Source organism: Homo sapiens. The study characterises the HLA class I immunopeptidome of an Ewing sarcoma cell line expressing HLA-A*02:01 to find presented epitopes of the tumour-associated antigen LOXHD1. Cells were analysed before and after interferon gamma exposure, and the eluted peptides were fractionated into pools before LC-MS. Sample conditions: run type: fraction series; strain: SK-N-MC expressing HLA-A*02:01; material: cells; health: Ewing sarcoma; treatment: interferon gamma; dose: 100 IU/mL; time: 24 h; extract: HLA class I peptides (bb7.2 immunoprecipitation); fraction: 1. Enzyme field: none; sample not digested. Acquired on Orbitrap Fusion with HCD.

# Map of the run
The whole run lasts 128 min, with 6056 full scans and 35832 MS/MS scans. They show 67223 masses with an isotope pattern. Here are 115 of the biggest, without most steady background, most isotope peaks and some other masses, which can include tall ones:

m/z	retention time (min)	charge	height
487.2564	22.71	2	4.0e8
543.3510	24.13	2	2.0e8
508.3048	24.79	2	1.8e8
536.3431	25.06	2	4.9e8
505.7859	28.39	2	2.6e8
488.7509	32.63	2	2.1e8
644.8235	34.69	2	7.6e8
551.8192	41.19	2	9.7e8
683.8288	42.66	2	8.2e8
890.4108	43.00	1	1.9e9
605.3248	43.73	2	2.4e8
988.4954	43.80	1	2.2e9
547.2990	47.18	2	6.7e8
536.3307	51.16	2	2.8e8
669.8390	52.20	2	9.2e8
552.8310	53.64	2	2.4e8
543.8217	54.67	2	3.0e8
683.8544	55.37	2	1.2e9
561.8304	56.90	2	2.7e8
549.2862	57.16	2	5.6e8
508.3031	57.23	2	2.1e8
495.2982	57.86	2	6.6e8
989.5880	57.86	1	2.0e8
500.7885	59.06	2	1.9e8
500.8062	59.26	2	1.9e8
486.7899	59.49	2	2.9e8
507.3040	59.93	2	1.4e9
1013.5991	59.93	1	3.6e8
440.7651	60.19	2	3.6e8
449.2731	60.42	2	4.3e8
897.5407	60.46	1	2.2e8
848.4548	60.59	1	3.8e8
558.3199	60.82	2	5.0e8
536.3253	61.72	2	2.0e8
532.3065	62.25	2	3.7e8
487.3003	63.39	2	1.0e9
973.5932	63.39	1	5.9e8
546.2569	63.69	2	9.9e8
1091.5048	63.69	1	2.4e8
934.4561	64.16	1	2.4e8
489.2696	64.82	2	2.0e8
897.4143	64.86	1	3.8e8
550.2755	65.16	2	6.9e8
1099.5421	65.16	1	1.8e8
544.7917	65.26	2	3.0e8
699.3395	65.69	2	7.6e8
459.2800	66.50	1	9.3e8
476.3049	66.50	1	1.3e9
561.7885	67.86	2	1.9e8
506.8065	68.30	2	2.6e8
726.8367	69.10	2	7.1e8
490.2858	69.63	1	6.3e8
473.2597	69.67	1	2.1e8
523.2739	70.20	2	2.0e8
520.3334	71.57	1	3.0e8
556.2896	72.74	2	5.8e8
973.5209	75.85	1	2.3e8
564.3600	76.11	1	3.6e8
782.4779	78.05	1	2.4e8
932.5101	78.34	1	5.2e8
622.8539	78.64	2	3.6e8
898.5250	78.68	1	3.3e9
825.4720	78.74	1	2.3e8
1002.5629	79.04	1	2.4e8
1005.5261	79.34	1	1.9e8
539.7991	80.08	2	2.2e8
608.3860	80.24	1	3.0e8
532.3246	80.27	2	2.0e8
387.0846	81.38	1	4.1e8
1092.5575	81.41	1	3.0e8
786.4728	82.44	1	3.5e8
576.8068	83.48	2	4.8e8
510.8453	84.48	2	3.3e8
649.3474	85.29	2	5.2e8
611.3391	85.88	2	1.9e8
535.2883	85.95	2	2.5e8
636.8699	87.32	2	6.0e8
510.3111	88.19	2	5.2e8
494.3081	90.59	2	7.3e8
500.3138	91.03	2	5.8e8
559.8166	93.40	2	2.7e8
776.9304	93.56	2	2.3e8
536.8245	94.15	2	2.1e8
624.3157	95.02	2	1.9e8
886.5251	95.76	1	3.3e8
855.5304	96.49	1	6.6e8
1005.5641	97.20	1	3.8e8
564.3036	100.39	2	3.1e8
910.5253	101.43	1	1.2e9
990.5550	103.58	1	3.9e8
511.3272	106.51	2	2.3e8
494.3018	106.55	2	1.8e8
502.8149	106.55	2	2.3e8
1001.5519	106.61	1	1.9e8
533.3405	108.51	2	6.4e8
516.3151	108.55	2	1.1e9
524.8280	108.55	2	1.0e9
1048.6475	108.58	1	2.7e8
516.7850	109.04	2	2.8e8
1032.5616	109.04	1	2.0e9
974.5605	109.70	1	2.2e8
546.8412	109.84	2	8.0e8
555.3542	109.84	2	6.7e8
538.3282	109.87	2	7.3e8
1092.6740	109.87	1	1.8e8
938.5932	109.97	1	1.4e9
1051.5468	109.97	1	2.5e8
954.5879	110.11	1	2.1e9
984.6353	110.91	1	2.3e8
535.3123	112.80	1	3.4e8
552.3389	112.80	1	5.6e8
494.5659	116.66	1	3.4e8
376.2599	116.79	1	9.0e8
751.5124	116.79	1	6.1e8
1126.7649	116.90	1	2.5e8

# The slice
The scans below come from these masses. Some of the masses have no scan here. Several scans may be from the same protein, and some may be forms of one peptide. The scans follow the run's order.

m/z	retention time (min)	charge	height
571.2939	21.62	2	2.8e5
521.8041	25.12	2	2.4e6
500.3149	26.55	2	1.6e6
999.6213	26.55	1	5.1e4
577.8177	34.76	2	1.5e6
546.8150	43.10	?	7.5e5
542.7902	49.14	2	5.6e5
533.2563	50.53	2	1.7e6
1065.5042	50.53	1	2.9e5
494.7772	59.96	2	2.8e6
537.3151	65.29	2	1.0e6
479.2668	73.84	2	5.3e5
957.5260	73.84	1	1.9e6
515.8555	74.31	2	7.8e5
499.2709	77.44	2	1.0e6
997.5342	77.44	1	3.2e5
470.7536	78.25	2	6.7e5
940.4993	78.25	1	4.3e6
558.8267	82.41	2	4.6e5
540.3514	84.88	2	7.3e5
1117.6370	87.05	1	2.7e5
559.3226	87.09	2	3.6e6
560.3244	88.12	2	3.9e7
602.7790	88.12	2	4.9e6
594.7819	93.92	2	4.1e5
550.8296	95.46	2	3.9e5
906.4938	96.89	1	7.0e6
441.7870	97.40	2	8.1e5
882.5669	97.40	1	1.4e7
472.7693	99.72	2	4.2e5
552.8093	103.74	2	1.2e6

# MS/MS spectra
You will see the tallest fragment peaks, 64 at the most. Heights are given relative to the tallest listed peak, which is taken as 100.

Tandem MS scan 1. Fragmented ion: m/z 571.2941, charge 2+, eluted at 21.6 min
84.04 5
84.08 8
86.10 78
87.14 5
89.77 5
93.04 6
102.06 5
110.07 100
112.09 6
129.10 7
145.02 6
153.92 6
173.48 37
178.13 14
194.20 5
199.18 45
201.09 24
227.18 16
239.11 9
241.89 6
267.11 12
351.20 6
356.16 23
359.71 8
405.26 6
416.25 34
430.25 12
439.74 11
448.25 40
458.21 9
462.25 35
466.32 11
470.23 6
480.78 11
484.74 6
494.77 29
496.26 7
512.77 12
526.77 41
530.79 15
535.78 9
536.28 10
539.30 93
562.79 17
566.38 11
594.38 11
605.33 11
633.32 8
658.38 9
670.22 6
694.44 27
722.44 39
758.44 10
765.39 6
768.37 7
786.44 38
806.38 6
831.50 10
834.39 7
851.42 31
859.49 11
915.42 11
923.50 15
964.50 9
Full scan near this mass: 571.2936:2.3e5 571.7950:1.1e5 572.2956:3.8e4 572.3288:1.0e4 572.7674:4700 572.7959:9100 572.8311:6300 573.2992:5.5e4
Fragment annotation: {"y3+ +HEA": 356.16, "y6+ +RQQ": 768.37, "y7+ +M[+15.9949]": 915.42, "y7++": 458.21, "b2+ +LL": 227.18, "b5+ +M[+15.9949]RQ": 658.38, "b6+ +Q": 786.44, "b7+ +H": 923.50, "b7++": 462.25, "b8++ +E": 526.77, "y2-H2O+": 201.09, "y7-CH4SO+": 851.42, "y8-CH4SO+": 964.50, "b4-CH4SO+": 466.32, "b5-CH4SO+": 594.38, "b6-CH4SO+": 722.44, "b7-CH4SO+": 859.49, "a2+": 199.18, "a6+": 758.44, "prec-CH4SO++": 539.30, "prec-NH3++": 562.79, "int HE-CO": 239.11, "int HE": 267.11, "imm(E-H2O)": 84.04, "imm(L/I)": 86.10, "imm(E)": 102.06, "imm(H)": 110.07, "imm(R-NH3)": 112.09}
Candidates, best first:
1. LLM[+15.9949]RQQHEA	confident
Source protein: Ankyrin repeat domain-containing protein 11 (ANKRD11, Q6UB99) (or a close relative)

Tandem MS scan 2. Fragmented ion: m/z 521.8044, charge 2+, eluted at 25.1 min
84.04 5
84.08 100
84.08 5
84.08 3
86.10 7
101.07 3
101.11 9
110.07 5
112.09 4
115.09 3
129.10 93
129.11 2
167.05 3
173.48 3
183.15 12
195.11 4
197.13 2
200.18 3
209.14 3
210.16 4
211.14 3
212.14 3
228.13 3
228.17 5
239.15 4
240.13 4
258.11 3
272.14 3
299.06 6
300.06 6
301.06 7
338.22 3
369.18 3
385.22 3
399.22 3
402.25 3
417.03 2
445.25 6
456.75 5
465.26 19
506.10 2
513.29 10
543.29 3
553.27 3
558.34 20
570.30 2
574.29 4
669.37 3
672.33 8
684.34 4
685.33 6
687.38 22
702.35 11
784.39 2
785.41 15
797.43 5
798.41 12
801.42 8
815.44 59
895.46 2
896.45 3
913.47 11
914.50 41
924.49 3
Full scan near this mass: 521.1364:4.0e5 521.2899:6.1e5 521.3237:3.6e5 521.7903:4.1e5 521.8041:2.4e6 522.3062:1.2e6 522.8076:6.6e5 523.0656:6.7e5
Fragment annotation: {"y3+ +RNI": 402.25, "y5+ +GV": 558.34, "y6+ +E": 687.38, "y7+ +Q": 815.44, "y8+ +V": 914.50, "b2+ +KV": 228.17, "y2-H2O+": 228.13, "y3-NH3+": 385.22, "y6-H2O+": 669.37, "y7-H2O+": 797.43, "y7-NH3+": 798.41, "y7-H2O++": 399.22, "b2-H2O+": 210.16, "b2-NH3+": 211.14, "b3-H2O+": 338.22, "a1+": 101.11, "a2+": 200.18, "prec-NH3++": 513.29, "imm(E-H2O)": 84.04, "imm(K-NH3)": 84.08, "imm(L/I)": 86.10, "imm(Q)": 101.07, "imm(R-NH3)": 112.09}
Candidates, best first:
1. KVQEGVRNI	confident
Source protein: Secernin-3 (SCRN3, Q0VDG4)

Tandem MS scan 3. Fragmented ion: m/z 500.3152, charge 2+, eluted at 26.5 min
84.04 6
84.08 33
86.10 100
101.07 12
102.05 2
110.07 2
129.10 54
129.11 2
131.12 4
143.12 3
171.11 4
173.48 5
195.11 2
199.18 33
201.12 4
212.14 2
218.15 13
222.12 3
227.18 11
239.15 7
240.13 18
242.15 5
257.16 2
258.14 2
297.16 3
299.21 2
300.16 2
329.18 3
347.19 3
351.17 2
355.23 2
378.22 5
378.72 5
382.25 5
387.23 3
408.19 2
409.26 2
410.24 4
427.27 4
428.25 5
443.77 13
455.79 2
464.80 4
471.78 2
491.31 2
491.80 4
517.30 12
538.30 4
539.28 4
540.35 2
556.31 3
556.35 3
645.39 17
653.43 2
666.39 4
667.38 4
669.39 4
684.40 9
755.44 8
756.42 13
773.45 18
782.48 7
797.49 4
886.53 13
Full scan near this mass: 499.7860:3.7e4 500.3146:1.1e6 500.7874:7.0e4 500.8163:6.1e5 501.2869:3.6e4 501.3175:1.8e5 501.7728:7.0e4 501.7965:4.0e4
Fragment annotation: {"y2+ +KA": 218.15, "y3+ +E": 347.19, "y5+ +GL": 517.30, "y6+ +K": 645.39, "y7+ +Q": 773.45, "y7++": 387.23, "y8+ +L": 886.53, "y8++": 443.77, "b2+ +IL": 227.18, "b3+ +Q": 355.23, "b5+ +KG": 540.35, "b6+ +L": 653.43, "b7+ +E": 782.48, "b8++ +K": 455.79, "y2-NH3+": 201.12, "y3-H2O+": 329.18, "y7-H2O+": 755.44, "y7-NH3+": 756.42, "y7-H2O++": 378.22, "y7-NH3++": 378.72, "a2+": 199.18, "prec-H2O++": 491.31, "prec-NH3++": 491.80, "int GL-CO": 143.12, "int GL": 171.11, "int EK-H2O": 240.13, "int LQ": 242.15, "int QK": 257.16, "int EK": 258.14, "int KGL": 299.21, "int GLE": 300.16, "int LQKG": 427.27, "int KGLE": 428.25, "imm(E-H2O)": 84.04, "imm(K-NH3)": 84.08, "imm(L/I)": 86.10, "imm(Q)": 101.07, "imm(E)": 102.05}
Candidates, best first:
1. ILQKGLEKA	confident
Source protein: Cytochrome P450 26B1 (CYP26B1, Q9NR63)

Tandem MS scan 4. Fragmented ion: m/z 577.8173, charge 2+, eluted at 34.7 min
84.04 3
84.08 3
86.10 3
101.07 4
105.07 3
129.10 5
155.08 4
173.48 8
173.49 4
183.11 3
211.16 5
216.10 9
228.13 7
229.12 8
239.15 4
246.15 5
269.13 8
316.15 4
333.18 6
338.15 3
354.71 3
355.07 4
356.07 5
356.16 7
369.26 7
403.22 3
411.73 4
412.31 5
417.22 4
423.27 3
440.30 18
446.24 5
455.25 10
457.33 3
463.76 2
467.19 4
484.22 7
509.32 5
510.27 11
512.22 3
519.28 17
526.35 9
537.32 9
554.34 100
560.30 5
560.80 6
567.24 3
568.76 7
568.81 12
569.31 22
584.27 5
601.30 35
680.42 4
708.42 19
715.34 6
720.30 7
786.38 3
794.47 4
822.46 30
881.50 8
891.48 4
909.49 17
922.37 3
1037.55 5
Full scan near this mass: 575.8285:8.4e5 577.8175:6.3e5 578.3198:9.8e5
Fragment annotation: {"y2+ +QV": 246.15, "y3+ +S": 333.18, "y6+ +PGN": 601.30, "y7+ +N": 715.34, "y8+ +A": 786.38, "b3+ +RVL": 369.26, "b4+ +A": 440.30, "b5+ +N": 554.34, "b7+ +PG": 708.42, "b7++": 354.71, "b8+ +N": 822.46, "b8++": 411.73, "b9+ +S": 909.49, "b9++": 455.25, "b10+ +Q": 1037.55, "b10++": 519.28, "y2-H2O+": 228.13, "y2-NH3+": 229.12, "y3-NH3+": 316.15, "y6-NH3+": 584.27, "b2-NH3+": 239.15, "b4-NH3+": 423.27, "b5-NH3+": 537.32, "b8-NH3++": 403.22, "b9-H2O+": 891.48, "b9-H2O++": 446.24, "b10-H2O++": 510.27, "a4+": 412.31, "a5+": 526.35, "a7+": 680.42, "a8+": 794.47, "a9+": 881.50, "prec-H2O++": 568.81, "prec-NH3++": 569.31, "int PG": 155.08, "int SQ": 216.10, "int NPG": 269.13, "int PGNS": 356.16, "int PGNSQ": 484.22, "imm(Q-NH3)": 84.04, "imm(L/I)": 86.10, "imm(Q)": 101.07}
Candidates, best first:
1. RVLANPGNSQV	confident
Source protein: Importin subunit beta-1 (KPNB1, Q14974)

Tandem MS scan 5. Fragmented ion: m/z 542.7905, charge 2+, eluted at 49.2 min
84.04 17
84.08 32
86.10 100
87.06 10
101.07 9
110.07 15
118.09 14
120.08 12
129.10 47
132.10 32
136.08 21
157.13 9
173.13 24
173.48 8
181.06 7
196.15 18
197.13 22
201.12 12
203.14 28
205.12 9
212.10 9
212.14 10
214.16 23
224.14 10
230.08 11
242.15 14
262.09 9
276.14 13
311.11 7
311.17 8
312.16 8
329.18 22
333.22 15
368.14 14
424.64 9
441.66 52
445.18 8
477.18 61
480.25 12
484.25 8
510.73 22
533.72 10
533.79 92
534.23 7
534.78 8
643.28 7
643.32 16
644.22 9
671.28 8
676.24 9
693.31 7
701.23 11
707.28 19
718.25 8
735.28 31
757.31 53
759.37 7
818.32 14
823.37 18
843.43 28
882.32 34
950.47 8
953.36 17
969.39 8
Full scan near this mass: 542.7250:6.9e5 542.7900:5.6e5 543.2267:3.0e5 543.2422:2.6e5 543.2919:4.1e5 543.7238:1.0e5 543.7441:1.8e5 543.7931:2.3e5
Fragment annotation: {"y1+ +V": 118.09, "y2+ +S": 205.12, "y3+ +K": 333.22, "y4+ +M[+15.9949]": 480.25, "y5+ +Y": 643.32, "y7+ +SL": 843.43, "b2+ +QL": 242.15, "b3+ +S": 329.18, "b8++": 484.25, "b2-H2O+": 224.14, "b3-H2O+": 311.17, "b3-NH3+": 312.16, "b8-NH3+": 950.47, "a1+": 101.07, "a2+": 214.16, "prec-H2O++": 533.79, "imm(Q-NH3)": 84.04, "imm(K-NH3)": 84.08, "imm(L/I)": 86.10, "imm(Y)": 136.08}
Candidates, best first:
1. QLSLYM[+15.9949]KSV	confident
Source protein: Scavenger receptor class B member 1 (SCARB1, Q8WTV0)

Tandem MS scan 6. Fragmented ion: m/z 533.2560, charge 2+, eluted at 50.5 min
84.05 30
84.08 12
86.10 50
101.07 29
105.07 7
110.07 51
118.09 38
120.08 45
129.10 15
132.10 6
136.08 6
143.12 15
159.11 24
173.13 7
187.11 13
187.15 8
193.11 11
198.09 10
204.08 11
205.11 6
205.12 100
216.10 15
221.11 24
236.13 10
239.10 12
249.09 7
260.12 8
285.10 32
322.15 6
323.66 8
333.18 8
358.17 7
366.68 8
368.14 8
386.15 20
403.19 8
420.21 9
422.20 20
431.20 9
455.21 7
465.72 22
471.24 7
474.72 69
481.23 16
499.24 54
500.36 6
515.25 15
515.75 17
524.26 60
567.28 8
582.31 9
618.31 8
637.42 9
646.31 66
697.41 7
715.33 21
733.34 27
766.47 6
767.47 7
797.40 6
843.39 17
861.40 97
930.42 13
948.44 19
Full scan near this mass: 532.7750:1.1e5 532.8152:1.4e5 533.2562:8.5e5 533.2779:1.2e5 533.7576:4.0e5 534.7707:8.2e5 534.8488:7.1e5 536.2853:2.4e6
Fragment annotation: {"y1+ +V": 118.09, "y2+ +S": 205.12, "y3+ +Q": 333.18, "y4+ +S": 420.21, "y5+ +F": 567.28, "b2+ +HM[+15.9949]": 285.10, "b3+ +T": 386.15, "b4+ +I": 499.24, "b5+ +F": 646.31, "b5++": 323.66, "b6+ +S": 733.34, "b7+ +Q": 861.40, "b7++": 431.20, "b8+ +S": 948.44, "b8++": 474.72, "y2-H2O+": 187.11, "y4-NH3+": 403.19, "b2-CH4SO+": 221.11, "b3-CH4SO+": 322.15, "b3-H2O+": 368.14, "b4-H2O+": 481.23, "b5-CH4SO+": 582.31, "b6-H2O+": 715.33, "b6-H2O++": 358.17, "b7-CH4SO+": 797.40, "b7-H2O+": 843.39, "b7-H2O++": 422.20, "b8-H2O+": 930.42, "b8-H2O++": 465.72, "a4+": 471.24, "a5+": 618.31, "prec-H2O++": 524.26, "int SQ-H2O": 198.09, "int SQ": 216.10, "int M[+15.9949]T": 249.09, "imm(Q-NH3)": 84.05, "imm(L/I)": 86.10, "imm(Q)": 101.07, "imm(H)": 110.07, "imm(F)": 120.08}
Candidates, best first:
1. HM[+15.9949]TIFSQSV	confident
Source protein: THO complex subunit 6 (THOC6, Q86W42)

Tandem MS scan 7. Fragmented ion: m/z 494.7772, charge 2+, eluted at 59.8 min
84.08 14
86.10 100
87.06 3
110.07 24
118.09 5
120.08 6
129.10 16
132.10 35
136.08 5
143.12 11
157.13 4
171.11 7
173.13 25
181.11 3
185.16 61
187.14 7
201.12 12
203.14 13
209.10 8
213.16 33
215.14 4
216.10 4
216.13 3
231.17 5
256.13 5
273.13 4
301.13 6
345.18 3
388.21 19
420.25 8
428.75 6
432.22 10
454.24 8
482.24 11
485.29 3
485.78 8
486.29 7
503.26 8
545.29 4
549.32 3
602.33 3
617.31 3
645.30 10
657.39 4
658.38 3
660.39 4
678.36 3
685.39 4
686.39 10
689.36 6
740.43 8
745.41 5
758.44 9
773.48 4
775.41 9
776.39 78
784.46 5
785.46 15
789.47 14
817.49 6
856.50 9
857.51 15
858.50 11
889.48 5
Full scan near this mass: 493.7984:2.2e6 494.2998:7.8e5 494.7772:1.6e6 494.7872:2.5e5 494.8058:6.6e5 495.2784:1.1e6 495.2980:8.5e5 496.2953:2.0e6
Fragment annotation: {"y1+ +L": 132.10, "y3+ +HY": 432.22, "y4+ +A": 503.26, "y5+ +V": 602.33, "y6+ +S": 689.36, "y7+ +S": 776.39, "y8+ +I": 889.48, "b2+ +VI": 213.16, "b5+ +SSV": 486.29, "a2+": 185.16, "prec-H2O++": 485.78, "int VA-CO": 143.12, "int VA": 171.11, "int IS-CO": 173.13, "int AH-CO": 181.11, "int IS": 201.12, "int AH": 209.10, "int HY-CO": 273.13, "int HY": 301.13, "int SSVA": 345.18, "imm(L/I)": 86.10, "imm(H)": 110.07, "imm(Y)": 136.08}
Candidates, best first:
1. VISSVAHYL	confident
Source protein: E3 ubiquitin-protein ligase RNF139 (RNF139, Q8WU17)

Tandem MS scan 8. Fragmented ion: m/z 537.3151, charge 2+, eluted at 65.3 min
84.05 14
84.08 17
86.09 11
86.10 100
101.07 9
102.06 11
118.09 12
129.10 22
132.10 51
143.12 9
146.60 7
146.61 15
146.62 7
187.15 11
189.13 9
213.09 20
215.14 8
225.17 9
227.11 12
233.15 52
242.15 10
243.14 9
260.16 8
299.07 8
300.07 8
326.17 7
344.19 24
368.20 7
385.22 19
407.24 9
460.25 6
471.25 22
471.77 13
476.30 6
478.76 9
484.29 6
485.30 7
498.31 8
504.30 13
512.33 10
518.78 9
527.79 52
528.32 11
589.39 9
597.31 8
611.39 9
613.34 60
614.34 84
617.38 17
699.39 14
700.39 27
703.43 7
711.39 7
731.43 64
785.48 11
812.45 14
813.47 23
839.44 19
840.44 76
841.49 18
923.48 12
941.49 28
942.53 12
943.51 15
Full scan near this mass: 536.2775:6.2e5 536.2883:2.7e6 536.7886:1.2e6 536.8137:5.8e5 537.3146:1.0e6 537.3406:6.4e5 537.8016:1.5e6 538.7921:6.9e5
Fragment annotation: {"y1+ +I": 132.10, "y2+ +T": 233.15, "b4+": 512.33, "b5+ +V": 611.39, "b7+ +TE": 841.49, "b8++ +T": 471.77, "y2-H2O+": 215.14, "y3-H2O+": 344.19, "prec-H2O++": 528.32, "imm(E-H2O)": 84.05, "imm(L/I)": 86.10, "imm(E)": 102.06}
Candidates, best first:
1. RLIEVTETI	likely
Source protein: Protein canopy homolog 3 (CNPY3, Q9BT09), if the peptide is right
Probably mixed in: RLAYINPDL/2 at m/z 537.80, with b4+ 504.30, b5+ 617.38, b6+ 731.43, b8+ 943.51

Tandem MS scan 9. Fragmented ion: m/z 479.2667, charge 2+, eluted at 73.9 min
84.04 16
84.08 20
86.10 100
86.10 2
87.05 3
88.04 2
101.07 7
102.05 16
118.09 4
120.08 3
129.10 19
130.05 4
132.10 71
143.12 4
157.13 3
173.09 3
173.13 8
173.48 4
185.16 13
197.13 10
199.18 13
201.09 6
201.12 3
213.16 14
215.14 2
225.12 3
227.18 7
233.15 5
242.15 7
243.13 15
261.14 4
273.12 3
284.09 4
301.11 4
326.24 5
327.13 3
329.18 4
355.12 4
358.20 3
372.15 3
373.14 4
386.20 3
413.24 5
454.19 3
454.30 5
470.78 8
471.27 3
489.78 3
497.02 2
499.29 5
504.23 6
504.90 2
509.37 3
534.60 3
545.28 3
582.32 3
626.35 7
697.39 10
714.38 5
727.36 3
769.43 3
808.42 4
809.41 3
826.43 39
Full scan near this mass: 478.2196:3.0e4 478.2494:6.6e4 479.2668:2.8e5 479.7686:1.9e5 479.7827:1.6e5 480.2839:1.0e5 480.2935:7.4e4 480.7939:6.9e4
Fragment annotation: {"y1+ +L": 132.10, "y2+ +E": 261.14, "y5+ +GDA": 504.23, "b2+ +VL": 213.16, "b3+ +L": 326.24, "b4+ +Q": 454.30, "b6+ +GD": 626.35, "b7+ +A": 697.39, "b8+ +E": 826.43, "y2-H2O+": 243.13, "y7-H2O+": 727.36, "b8-H2O+": 808.42, "b8-NH3+": 809.41, "a2+": 185.16, "int AE-CO": 173.09, "int LL-CO": 199.18, "int AE": 201.09, "int LL": 227.18, "int LQ": 242.15, "int QGD": 301.11, "int QGDA": 372.15, "int GDAE": 373.14, "imm(E-H2O)": 84.04, "imm(L/I)": 86.10, "imm(D)": 88.04, "imm(Q)": 101.07, "imm(E)": 102.05}
Candidates, best first:
1. VLLQGDAEL	confident
Source protein: Transcriptional-regulating factor 1 (TRERF1, Q96PN7)

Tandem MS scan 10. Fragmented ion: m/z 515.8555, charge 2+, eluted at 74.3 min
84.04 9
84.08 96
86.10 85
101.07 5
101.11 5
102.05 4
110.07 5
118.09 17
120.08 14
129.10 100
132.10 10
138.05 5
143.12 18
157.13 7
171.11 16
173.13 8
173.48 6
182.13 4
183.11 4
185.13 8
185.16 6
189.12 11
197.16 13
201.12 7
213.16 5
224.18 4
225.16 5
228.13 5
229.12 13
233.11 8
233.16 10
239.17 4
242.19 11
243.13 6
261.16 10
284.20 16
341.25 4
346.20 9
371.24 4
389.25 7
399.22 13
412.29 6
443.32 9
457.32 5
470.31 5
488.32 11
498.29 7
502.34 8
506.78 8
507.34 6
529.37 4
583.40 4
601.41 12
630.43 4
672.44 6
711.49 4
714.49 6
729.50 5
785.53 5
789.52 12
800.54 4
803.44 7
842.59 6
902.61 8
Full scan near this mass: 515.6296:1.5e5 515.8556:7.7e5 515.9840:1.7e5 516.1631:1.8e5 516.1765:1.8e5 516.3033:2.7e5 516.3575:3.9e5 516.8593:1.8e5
Fragment annotation: {"y1+ +V": 118.09, "y2+ +A": 189.12, "y5+ +KVL": 529.37, "y7+ +FL": 789.52, "y8+ +L": 902.61, "b2+ +KL": 242.19, "b3+ +F": 389.25, "b4+ +L": 502.34, "b5+ +K": 630.43, "b6+ +V": 729.50, "b7+ +L": 842.59, "b8++ +A": 457.32, "y2-H2O+": 171.11, "y3-H2O+": 284.20, "b2-H2O+": 224.18, "b2-NH3+": 225.16, "b3-H2O+": 371.24, "b6-H2O+": 711.49, "a1+": 101.11, "prec-NH3++": 507.34, "int LKV": 341.25, "int KVLA": 412.29, "int FLKV": 488.32, "imm(K-NH3)": 84.08, "imm(L/I)": 86.10, "imm(F)": 120.08}
Candidates, best first:
1. KLFLKVLAV	confident
Source protein: Cytochrome P450 26B1 (CYP26B1, Q9NR63)

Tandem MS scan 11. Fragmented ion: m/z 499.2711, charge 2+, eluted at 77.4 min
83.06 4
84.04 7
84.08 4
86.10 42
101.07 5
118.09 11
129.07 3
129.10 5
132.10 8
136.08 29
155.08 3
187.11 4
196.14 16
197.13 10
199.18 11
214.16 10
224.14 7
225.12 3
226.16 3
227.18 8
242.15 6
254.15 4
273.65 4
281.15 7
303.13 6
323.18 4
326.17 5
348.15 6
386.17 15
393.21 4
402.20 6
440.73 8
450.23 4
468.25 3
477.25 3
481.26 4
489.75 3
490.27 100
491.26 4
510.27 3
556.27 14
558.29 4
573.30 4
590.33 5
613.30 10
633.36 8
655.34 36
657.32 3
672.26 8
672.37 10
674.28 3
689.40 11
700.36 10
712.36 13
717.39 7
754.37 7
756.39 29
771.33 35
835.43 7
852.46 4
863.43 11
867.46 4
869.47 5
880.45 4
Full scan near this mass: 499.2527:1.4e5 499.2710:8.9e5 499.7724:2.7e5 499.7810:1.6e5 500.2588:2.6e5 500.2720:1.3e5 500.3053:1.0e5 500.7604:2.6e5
Fragment annotation: {"y1+ +V": 118.09, "y2+ +Y": 281.15, "y6+": 655.34, "y7+ +T": 756.39, "y8+ +L": 869.47, "b2+ +QL": 242.15, "b4+ +TF": 490.27, "b7+ +GIG": 717.39, "b8+ +Y": 880.45, "b2-H2O+": 224.14, "b2-NH3+": 225.12, "b3-NH3+": 326.17, "b7-NH3+": 700.36, "b8-NH3+": 863.43, "a1+": 101.07, "a2+": 214.16, "a7+": 689.40, "a8+": 852.46, "imm(Q-NH3)": 84.04, "imm(L/I)": 86.10, "imm(Y)": 136.08}
Candidates, best first:
1. QLTFGIGYV	confident
Source protein: E3 ubiquitin-protein ligase RNF139 (RNF139, Q8WU17)

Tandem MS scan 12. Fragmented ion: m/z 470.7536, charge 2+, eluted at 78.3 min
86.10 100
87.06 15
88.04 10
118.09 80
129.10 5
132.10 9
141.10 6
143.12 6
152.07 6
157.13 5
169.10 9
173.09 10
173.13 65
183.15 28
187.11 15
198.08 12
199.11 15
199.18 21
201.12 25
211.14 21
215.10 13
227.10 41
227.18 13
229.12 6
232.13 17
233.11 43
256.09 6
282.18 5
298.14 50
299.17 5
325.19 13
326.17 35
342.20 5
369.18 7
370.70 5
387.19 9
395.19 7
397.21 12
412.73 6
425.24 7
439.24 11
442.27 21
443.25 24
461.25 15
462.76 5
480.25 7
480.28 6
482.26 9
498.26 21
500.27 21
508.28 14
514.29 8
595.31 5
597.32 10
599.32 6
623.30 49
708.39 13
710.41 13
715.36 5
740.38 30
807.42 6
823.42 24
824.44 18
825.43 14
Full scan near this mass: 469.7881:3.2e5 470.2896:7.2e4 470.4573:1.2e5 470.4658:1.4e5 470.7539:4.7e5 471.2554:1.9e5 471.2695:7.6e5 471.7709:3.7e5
Fragment annotation: {"y1+ +V": 118.09, "y2+ +D": 233.11, "y4+ +PL": 443.25, "y5+ +A": 514.29, "y7+ +PE": 740.38, "b2+ +SL": 201.12, "b5+ +PEA": 498.26, "b6+ +P": 595.31, "b7+ +L": 708.39, "b8+ +D": 823.42, "y2-H2O+": 215.10, "y4-H2O+": 425.24, "b5-H2O+": 480.25, "a2+": 173.13, "int AP-CO": 141.10, "int AP": 169.10, "int LP-CO": 183.15, "int PE-CO": 199.11, "int LP": 211.14, "int PE": 227.10, "int LD": 229.12, "int APL": 282.18, "int PEA": 298.14, "int PLD": 326.17, "int PEAP": 395.19, "int APLD": 397.21, "int PEAPL": 508.28, "int PEAPLD": 623.30, "imm(L/I)": 86.10, "imm(D)": 88.04}
Candidates, best first:
1. SLPEAPLDV	confident
Source protein: Ankyrin repeat domain-containing protein 11 (ANKRD11, Q6UB99)
Probably mixed in: LLDSAPLNV/2 at m/z 471.27, with b2+ 227.18, y2+ 232.13, b3+ 342.20, y4+ 442.27, b5+ 500.27, b6+ 597.32, b7+ 710.41, y7+ 715.36

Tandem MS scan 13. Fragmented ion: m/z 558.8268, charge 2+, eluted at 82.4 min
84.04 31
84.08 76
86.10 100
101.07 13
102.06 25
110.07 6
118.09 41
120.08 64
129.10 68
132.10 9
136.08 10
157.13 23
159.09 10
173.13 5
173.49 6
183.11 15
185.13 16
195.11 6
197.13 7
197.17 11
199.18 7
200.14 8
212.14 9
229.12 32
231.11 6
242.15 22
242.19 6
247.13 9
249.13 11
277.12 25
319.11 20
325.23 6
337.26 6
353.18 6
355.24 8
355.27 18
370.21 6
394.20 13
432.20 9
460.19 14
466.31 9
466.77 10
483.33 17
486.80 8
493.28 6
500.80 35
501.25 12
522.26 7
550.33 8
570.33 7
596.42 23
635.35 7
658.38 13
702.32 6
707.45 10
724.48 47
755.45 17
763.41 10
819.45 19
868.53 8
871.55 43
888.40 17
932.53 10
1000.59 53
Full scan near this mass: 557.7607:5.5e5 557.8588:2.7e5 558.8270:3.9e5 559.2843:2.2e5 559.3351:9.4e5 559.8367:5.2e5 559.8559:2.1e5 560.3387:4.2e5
Fragment annotation: {"y1+ +L": 132.10, "y7+": 819.45, "y8+ +L": 932.53, "y8++": 466.77, "b2+ +AL": 185.13, "b4+ +LG": 355.24, "b9++": 493.28, "y4-NH3+": 483.33, "y7-CH4SO+": 755.45, "y8-CH4SO+": 868.53, "a2+": 157.13, "imm(L/I)": 86.10}
Candidates, best first:
1. ALLGM[+15.9949]DLVRL	probable
Source protein: Secernin-3 (SCRN3, Q0VDG4) (or a close relative)

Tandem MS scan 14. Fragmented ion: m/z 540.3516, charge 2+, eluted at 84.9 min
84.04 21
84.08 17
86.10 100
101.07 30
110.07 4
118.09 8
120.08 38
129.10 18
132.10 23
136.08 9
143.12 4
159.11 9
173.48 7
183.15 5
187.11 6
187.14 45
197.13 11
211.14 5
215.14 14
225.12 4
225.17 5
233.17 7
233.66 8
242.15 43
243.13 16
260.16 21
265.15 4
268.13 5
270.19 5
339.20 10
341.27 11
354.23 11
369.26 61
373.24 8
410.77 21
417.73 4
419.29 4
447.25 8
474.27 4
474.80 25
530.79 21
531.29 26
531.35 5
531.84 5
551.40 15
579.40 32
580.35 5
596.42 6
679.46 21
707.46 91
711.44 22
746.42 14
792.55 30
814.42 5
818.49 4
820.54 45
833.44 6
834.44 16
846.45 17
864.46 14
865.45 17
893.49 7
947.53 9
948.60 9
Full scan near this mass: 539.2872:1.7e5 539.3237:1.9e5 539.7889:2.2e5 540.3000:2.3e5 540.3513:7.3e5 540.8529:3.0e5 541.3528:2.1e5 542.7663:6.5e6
Fragment annotation: {"y1+ +L": 132.10, "y2+ +Q": 260.16, "y3+ +I": 373.24, "y6+ +PLQ": 711.44, "b2+ +RL": 270.19, "b3+ +V": 369.26, "b4++ +P": 233.66, "b5+ +L": 579.40, "b6+ +Q": 707.46, "b6++": 354.23, "b7+ +I": 820.54, "b7++": 410.77, "b8+ +Q": 948.60, "b8++": 474.80, "y2-H2O+": 242.15, "y2-NH3+": 243.13, "a3+": 341.27, "a5+": 551.40, "a6+": 679.46, "a7+": 792.55, "prec-H2O++": 531.35, "prec-NH3++": 531.84, "int PL-CO": 183.15, "int VP": 197.13, "int PL": 211.14, "int PLQ": 339.20, "int PLQIQ": 580.35, "imm(Q-NH3)": 84.04, "imm(L/I)": 86.10, "imm(Q)": 101.07}
Candidates, best first:
1. RLVPLQIQL	confident
Source protein: Isochorismatase domain-containing protein 1 (ISOC1, Q96CN7)

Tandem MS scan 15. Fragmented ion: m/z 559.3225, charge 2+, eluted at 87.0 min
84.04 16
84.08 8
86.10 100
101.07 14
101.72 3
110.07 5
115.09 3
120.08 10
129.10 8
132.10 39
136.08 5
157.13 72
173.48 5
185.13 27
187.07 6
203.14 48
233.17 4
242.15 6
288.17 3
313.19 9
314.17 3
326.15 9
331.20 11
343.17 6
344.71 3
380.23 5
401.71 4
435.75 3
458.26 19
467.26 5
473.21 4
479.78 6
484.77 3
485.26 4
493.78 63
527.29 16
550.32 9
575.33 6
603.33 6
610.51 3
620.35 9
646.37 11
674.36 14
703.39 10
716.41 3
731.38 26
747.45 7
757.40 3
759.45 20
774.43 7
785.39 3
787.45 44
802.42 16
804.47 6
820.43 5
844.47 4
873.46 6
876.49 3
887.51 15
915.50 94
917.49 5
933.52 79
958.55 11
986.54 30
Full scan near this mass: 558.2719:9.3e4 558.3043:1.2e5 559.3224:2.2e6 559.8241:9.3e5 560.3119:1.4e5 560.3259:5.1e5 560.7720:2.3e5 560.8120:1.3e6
Fragment annotation: {"y1+ +L": 132.10, "y2+ +A": 203.14, "y3+ +Q": 331.20, "y6+ +RFL": 747.45, "y7+ +E": 876.49, "y8+ +G": 933.52, "y8++": 467.26, "b2+ +AL": 185.13, "b3+ +G": 242.15, "b5+ +ER": 527.29, "b6+ +F": 674.36, "b7+ +L": 787.45, "b8+ +Q": 915.50, "b8++": 458.26, "b9+ +A": 986.54, "b9++": 493.78, "y3-H2O+": 313.19, "y3-NH3+": 314.17, "b9-H2O++": 484.77, "b9-NH3++": 485.26, "a2+": 157.13, "a6+": 646.37, "a7+": 759.45, "a8+": 887.51, "a9+": 958.55, "prec-H2O++": 550.32, "int GE": 187.07, "int GER": 343.17, "imm(E-H2O)": 84.04, "imm(L/I)": 86.10, "imm(Q)": 101.07, "imm(F)": 120.08}
Candidates, best first:
1. ALGERFLQAL	confident
Source protein: Mitochondrial dynamics protein MID49 (MIEF2, Q96C03)

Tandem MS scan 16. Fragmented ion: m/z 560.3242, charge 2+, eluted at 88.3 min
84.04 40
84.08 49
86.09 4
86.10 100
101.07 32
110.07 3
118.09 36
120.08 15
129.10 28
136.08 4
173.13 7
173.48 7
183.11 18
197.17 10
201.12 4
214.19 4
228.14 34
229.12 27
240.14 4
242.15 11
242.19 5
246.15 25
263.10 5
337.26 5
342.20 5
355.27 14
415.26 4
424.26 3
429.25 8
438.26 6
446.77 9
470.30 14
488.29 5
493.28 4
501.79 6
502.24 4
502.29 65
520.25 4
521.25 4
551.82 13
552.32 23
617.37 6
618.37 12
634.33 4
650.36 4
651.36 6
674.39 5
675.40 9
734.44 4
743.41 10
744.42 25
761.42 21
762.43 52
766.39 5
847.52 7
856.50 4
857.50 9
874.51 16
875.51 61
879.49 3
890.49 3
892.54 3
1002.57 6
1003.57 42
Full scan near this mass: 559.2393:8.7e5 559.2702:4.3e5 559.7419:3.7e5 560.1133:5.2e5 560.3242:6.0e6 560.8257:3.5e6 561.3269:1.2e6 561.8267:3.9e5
Fragment annotation: none
Candidates, best first: unknown

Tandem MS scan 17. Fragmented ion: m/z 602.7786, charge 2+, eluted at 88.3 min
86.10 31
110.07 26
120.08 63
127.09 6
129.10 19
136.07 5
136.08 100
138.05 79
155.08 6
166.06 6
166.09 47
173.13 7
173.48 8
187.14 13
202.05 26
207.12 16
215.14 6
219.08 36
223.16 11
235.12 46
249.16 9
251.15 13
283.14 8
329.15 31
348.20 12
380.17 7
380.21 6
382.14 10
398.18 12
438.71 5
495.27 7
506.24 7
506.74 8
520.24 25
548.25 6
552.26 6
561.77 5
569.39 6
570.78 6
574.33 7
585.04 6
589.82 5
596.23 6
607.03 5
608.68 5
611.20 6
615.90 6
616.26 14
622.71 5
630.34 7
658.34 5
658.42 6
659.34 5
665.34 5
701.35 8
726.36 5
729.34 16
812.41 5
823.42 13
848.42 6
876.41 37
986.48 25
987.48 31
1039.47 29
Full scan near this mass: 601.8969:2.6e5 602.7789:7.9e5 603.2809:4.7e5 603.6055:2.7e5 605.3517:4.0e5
Fragment annotation: {"y1+ +F": 166.09, "y2+ +Y": 329.15, "y5+ +HIF": 726.36, "y6+ +P": 823.42, "y7+ +Y": 986.48, "b2+ +AM[+15.9949]": 219.08, "b3+ +Y": 382.14, "b5+ +PH": 616.26, "b6+ +I": 729.34, "b7+ +F": 876.41, "b7++": 438.71, "b8+ +Y": 1039.47, "b8++": 520.24, "b2-CH4SO+": 155.08, "b5-CH4SO+": 552.26, "b6-CH4SO+": 665.34, "b7-CH4SO+": 812.41, "a6+": 701.35, "a7+": 848.42, "prec-CH4SO++": 570.78, "int PH-CO": 207.12, "int HI-CO": 223.16, "int PH": 235.12, "int HI": 251.15, "int PHI": 348.20, "int YPH": 398.18, "int PHIF": 495.27, "int PHIFY": 658.34, "imm(L/I)": 86.10, "imm(H)": 110.07, "imm(F)": 120.08, "imm(Y)": 136.08, "y7+ 13C": 987.48}
Candidates, best first:
1. AM[+15.9949]YPHIFYF	confident
Source protein: DNA dC->dU-editing enzyme APOBEC-3D (APOBEC3D, Q96AK3) (or a close relative)

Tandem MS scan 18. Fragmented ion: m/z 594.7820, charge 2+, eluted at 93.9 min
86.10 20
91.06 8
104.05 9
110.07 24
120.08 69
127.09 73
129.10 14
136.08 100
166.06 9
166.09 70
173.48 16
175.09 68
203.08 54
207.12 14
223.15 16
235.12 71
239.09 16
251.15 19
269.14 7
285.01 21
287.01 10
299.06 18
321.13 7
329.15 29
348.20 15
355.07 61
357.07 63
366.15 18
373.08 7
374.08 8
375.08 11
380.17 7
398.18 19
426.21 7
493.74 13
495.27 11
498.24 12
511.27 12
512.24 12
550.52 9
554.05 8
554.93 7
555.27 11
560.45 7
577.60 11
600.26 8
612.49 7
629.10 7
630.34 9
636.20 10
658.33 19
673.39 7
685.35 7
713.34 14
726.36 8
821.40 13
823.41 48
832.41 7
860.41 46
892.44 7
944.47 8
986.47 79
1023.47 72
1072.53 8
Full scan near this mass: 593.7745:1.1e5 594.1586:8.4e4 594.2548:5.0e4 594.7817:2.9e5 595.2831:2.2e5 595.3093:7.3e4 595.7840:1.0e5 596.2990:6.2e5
Relative to scan 17, the neutral mass is about 15.99 Da lighter. The peaks in common include that scan's y1+, y2+, y5+, y6+ and y7+. Moved by the same mass: that scan's b2+ to 203.08, b3+ to 366.15, b5+ to 600.26, b6+ to 713.34, b7+ to 860.41.
Fragment annotation: {"y1+ +F": 166.09, "y2+ +Y": 329.15, "y5+ +HIF": 726.36, "y6+ +P": 823.41, "y7+ +Y": 986.47, "y7++": 493.74, "b2+ +AM": 203.08, "b3+ +Y": 366.15, "b5+ +PH": 600.26, "b6+ +I": 713.34, "b7+ +F": 860.41, "b8+ +Y": 1023.47, "b8++": 512.24, "a2+": 175.09, "a6+": 685.35, "a7+": 832.41, "int PH-CO": 207.12, "int HI-CO": 223.15, "int PH": 235.12, "int HI": 251.15, "int PHI": 348.20, "int YPH": 398.18, "int PHIF": 495.27, "int YPHI": 511.27, "int PHIFY": 658.33, "imm(L/I)": 86.10, "imm(M)": 104.05, "imm(H)": 110.07, "imm(F)": 120.08, "imm(Y)": 136.08}
Candidates, best first:
1. AMYPHIFYF	confident
Source protein: DNA dC->dU-editing enzyme APOBEC-3D (APOBEC3D, Q96AK3) (or a close relative)

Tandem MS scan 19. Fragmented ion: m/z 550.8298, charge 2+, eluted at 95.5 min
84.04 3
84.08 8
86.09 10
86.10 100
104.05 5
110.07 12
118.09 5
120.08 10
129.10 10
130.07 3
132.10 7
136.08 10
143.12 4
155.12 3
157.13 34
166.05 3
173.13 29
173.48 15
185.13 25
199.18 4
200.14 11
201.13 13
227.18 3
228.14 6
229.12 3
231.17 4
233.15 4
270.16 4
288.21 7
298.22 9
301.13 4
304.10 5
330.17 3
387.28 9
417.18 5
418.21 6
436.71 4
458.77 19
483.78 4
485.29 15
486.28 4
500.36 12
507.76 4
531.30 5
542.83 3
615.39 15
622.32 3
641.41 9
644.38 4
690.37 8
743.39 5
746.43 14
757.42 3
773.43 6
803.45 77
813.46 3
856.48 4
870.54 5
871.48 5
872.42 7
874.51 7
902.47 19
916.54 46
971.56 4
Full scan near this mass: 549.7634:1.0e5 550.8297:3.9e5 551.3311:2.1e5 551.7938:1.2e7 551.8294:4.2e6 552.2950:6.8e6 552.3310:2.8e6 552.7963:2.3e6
Against scan 13, the neutral mass is about 15.99 Da lighter. The peaks in common include scan 13's b2+ and y1+. Shifted by that mass, divided by the ion's charge: scan 13's b9++ to 485.29, y7+ to 803.45, y8+ to 916.54, y8++ to 458.77.
Fragment annotation: {"y1+ +L": 132.10, "y2+ +R": 288.21, "y3+ +V": 387.28, "y4+ +L": 500.36, "y5+ +D": 615.39, "y6+ +M": 746.43, "y7+ +G": 803.45, "y8+ +L": 916.54, "y8++": 458.77, "b2+ +AL": 185.13, "b3+ +L": 298.22, "b5+ +GM": 486.28, "b8+ +DLV": 813.46, "b9++ +R": 485.29, "a2+": 157.13, "int LL-CO": 199.18, "int LL": 227.18, "int DL": 229.12, "int GMD": 304.10, "int LGMD": 417.18, "imm(L/I)": 86.10, "imm(M)": 104.05}
Candidates, best first:
1. ALLGMDLVRL	confident
Source protein: Secernin-3 (SCRN3, Q0VDG4) (or a close relative)
Probably mixed in: SLEELLHYV/2 at m/z 551.79, with y1+ 118.09, b2+ 201.13, b3+ 330.17, y3+ 418.21, y4+ 531.30, y5+ 644.38, y6+ 773.43, y7+ 902.47

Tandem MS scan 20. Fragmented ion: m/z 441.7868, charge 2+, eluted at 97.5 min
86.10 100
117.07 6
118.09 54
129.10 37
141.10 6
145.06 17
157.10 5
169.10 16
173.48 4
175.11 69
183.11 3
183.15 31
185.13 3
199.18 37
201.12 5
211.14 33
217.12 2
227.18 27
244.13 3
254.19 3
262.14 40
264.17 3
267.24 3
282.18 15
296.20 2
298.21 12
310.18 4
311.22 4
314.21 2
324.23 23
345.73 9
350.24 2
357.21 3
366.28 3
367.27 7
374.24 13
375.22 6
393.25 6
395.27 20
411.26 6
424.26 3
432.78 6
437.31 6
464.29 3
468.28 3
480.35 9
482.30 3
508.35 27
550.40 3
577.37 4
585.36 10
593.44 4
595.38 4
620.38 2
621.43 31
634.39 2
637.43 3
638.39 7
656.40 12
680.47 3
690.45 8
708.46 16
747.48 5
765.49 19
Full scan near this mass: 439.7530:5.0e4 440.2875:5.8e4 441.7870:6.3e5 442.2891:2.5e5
Fragment annotation: {"y1+ +V": 118.09, "y2+ +G": 175.11, "y3+ +S": 262.14, "y4+ +L": 375.22, "y6+ +PL": 585.36, "y7+ +A": 656.40, "b2+ +II": 227.18, "b3+ +A": 298.21, "b4+ +P": 395.27, "b5+ +L": 508.35, "b6+ +L": 621.43, "b7+ +S": 708.46, "b8+ +G": 765.49, "y2-H2O+": 157.10, "y3-H2O+": 244.13, "y4-H2O+": 357.21, "y7-H2O+": 638.39, "b7-H2O+": 690.45, "b8-H2O+": 747.48, "a2+": 199.18, "a4+": 367.27, "a5+": 480.35, "a6+": 593.44, "a7+": 680.47, "prec-H2O++": 432.78, "int SG-CO": 117.07, "int AP-CO": 141.10, "int SG": 145.06, "int AP": 169.10, "int LS-H2O": 183.11, "int PL-CO": 183.15, "int IA": 185.13, "int LS": 201.12, "int PL": 211.14, "int IAP": 282.18, "int LLS-H2O": 296.20, "int LLS": 314.21, "int PLL": 324.23, "int PLLS": 411.26, "int PLLSG": 468.28, "imm(L/I)": 86.10}
Candidates, best first:
1. IIAPLLSGV	confident
Source protein: Major facilitator superfamily domain-containing protein 9 (MFSD9, Q8NBP5)

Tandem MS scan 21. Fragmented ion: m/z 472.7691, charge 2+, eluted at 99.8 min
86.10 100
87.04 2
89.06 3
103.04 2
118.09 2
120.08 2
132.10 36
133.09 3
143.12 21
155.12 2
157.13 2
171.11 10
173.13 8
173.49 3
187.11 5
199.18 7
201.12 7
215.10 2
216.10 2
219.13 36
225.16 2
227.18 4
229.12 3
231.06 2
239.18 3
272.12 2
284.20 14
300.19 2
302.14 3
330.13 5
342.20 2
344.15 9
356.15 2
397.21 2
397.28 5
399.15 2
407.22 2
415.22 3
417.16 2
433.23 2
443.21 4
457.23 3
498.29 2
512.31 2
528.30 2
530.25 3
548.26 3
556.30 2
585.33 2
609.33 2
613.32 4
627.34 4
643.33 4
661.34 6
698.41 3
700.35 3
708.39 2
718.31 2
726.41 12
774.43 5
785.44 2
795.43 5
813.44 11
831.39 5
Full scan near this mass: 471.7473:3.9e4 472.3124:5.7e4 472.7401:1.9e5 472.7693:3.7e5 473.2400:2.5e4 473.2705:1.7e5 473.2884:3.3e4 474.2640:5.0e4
Fragment annotation: {"y1+ +L": 132.10, "y2+ +S": 219.13, "y4+ +DV": 433.23, "y5+ +D": 548.26, "y6+ +L": 661.34, "y7+ +I": 774.43, "b2+ +GL": 171.11, "b3+ +I": 284.20, "b4+ +L": 397.28, "b5+ +D": 512.31, "b6+ +D": 627.34, "b7+ +V": 726.41, "b8+ +S": 813.44, "y2-H2O+": 201.12, "y3-H2O+": 300.19, "y4-H2O+": 415.22, "y5-H2O+": 530.25, "y6-H2O+": 643.33, "b6-H2O+": 609.33, "b7-H2O+": 708.39, "b8-H2O+": 795.43, "a2+": 143.12, "a7+": 698.41, "a8+": 785.44, "int VS": 187.11, "int LI-CO": 199.18, "int DV": 215.10, "int LI": 227.18, "int LD": 229.12, "int DD": 231.06, "int DVS": 302.14, "int DDV": 330.13, "int ILD": 342.20, "int LDD": 344.15, "int DDVS": 417.16, "int LDDV": 443.21, "int ILDD": 457.23, "imm(L/I)": 86.10}
Candidates, best first:
1. GLILDDVSL	confident
Source protein: Prohibitin 1 (PHB1, P35232)

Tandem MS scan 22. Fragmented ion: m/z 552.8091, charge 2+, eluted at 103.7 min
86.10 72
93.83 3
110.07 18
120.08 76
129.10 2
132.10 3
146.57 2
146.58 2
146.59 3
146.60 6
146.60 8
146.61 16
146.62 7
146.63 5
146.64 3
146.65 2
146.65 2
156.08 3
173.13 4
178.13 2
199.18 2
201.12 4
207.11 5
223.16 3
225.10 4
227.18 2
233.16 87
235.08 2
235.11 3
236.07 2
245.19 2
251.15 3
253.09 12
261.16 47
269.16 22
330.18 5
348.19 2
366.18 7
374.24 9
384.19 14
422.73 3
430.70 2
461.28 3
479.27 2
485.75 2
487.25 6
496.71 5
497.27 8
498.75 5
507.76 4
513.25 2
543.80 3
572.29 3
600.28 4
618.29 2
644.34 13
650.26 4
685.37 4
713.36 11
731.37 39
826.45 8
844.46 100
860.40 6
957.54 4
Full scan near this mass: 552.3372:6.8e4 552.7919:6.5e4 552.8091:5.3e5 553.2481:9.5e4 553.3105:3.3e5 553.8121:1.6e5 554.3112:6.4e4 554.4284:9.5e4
Fragment annotation: {"y1+ +I": 132.10, "y2+ +H": 269.16, "y3+ +D": 384.19, "y4+ +I": 497.27, "y5+ +F": 644.34, "y6+ +S": 731.37, "y7+ +L": 844.46, "y7++": 422.73, "y8+ +I": 957.54, "b2+ +FI": 261.16, "b3+ +L": 374.24, "b4+ +S": 461.28, "y2-H2O+": 251.15, "y3-H2O+": 366.18, "y6-H2O+": 713.36, "y7-H2O+": 826.45, "a2+": 233.16, "prec-H2O++": 543.80, "int LS-CO": 173.13, "int IL-CO": 199.18, "int LS": 201.12, "int SF-CO": 207.11, "int DH-CO": 225.10, "int IL": 227.18, "int SF": 235.11, "int DH": 253.09, "int LSF-H2O": 330.18, "int LSF": 348.19, "int FIDH": 513.25, "imm(L/I)": 86.10, "imm(H)": 110.07, "imm(F)": 120.08}
Candidates, best first:
1. FILSFIDHI	confident
Source protein: Importin subunit beta-1 (KPNB1, Q14974)

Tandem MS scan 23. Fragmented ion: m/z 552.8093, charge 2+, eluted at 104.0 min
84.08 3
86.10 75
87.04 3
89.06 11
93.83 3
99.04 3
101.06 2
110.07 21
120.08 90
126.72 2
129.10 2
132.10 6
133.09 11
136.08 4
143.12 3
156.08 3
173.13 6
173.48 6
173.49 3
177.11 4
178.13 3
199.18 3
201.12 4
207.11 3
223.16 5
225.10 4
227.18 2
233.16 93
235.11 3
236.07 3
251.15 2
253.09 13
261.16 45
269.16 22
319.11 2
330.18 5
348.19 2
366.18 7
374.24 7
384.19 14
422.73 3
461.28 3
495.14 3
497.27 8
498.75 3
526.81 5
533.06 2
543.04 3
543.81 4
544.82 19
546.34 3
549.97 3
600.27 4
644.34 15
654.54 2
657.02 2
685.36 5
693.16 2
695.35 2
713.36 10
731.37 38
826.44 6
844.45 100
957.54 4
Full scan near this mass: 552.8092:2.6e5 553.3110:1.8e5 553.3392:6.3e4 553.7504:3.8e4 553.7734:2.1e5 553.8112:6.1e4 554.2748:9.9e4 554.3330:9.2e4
Same precursor as scan 22 and at about the same time. Recurring here: that scan's y2+, y3+, y4+, y5+, y6+, y7+, y7++ and y8+.
Fragment annotation: {"y1+ +I": 132.10, "y2+ +H": 269.16, "y3+ +D": 384.19, "y4+ +I": 497.27, "y5+ +F": 644.34, "y6+ +S": 731.37, "y7+ +L": 844.45, "y7++": 422.73, "y8+ +I": 957.54, "b2+ +FI": 261.16, "b3+ +L": 374.24, "b4+ +S": 461.28, "y2-H2O+": 251.15, "y3-H2O+": 366.18, "y6-H2O+": 713.36, "y7-H2O+": 826.44, "a2+": 233.16, "prec-H2O++": 543.81, "int LS-CO": 173.13, "int IL-CO": 199.18, "int LS": 201.12, "int SF-CO": 207.11, "int DH-CO": 225.10, "int IL": 227.18, "int SF": 235.11, "int DH": 253.09, "int LSF-H2O": 330.18, "int LSF": 348.19, "imm(L/I)": 86.10, "imm(H)": 110.07, "imm(F)": 120.08}
Candidates, best first:
1. FILSFIDHI	confident
Source protein: Importin subunit beta-1 (KPNB1, Q14974)

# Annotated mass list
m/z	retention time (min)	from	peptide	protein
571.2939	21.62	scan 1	LLM[+15.9949]RQQHEA	ANKRD11 (or a close relative)
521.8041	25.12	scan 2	KVQEGVRNI	SCRN3
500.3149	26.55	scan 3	ILQKGLEKA	CYP26B1
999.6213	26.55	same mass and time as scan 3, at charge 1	ILQKGLEKA	CYP26B1
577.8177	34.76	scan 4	RVLANPGNSQV	KPNB1
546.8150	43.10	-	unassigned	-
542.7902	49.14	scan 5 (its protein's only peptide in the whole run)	QLSLYM[+15.9949]KSV	SCARB1 (rests on one peptide)
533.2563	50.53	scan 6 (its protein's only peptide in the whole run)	HM[+15.9949]TIFSQSV	THOC6 (rests on one peptide)
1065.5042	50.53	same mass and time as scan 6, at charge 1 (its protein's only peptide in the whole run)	HM[+15.9949]TIFSQSV	THOC6 (rests on one peptide)
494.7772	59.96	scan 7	VISSVAHYL	RNF139
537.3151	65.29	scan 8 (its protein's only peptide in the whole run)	RLIEVTETI (uncertain)	CNPY3, if the peptide is right (rests on one peptide)
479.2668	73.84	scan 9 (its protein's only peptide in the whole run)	VLLQGDAEL	TRERF1 (rests on one peptide)
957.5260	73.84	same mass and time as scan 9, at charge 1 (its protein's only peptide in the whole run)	VLLQGDAEL	TRERF1 (rests on one peptide)
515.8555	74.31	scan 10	KLFLKVLAV	CYP26B1
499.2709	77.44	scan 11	QLTFGIGYV	RNF139
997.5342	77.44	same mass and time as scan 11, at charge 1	QLTFGIGYV	RNF139
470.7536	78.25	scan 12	SLPEAPLDV	ANKRD11
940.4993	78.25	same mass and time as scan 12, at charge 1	SLPEAPLDV	ANKRD11
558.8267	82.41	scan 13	ALLGM[+15.9949]DLVRL	SCRN3 (or a close relative)
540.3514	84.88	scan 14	RLVPLQIQL	ISOC1
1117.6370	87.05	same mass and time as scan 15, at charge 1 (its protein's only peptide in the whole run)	ALGERFLQAL	MIEF2 (rests on one peptide)
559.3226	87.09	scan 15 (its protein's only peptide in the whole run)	ALGERFLQAL	MIEF2 (rests on one peptide)
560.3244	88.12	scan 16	unassigned	-
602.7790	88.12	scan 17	AM[+15.9949]YPHIFYF	APOBEC3D (or a close relative)
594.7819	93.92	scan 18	AMYPHIFYF	APOBEC3D (or a close relative)
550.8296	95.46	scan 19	ALLGMDLVRL	SCRN3 (or a close relative)
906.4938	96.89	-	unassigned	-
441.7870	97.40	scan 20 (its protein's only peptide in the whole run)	IIAPLLSGV	MFSD9 (rests on one peptide)
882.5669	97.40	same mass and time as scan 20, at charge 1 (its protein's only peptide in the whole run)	IIAPLLSGV	MFSD9 (rests on one peptide)
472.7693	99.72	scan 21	GLILDDVSL	PHB1
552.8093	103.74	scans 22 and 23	FILSFIDHI	KPNB1

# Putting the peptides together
- Scans 1 and 12: 2 peptides of Ankyrin repeat domain-containing protein 11 (ANKRD11, Q6UB99). These scans cover residues 2071-2079 and 2605-2613 of its 2663 residues. 1 of the peptides could also come from a close relative.
- Scans 2, 13 and 19: 2 peptides of Secernin-3 (SCRN3, Q0VDG4). These scans cover residues 106-115 and 178-186 of its 424 residues. 1 of the peptides could also come from a close relative.
- Scans 3 and 10: 2 peptides of Cytochrome P450 26B1 (CYP26B1, Q9NR63). These scans cover residues 242-250 and 448-456 of its 512 residues.
- Scans 4, 22 and 23: 2 peptides of Importin subunit beta-1 (KPNB1, Q14974). These scans cover residues 42-52 and 796-804 of its 876 residues.
- Scans 7 and 11: 2 peptides of E3 ubiquitin-protein ligase RNF139 (RNF139, Q8WU17). These scans cover residues 134-142 and 297-305 of its 664 residues.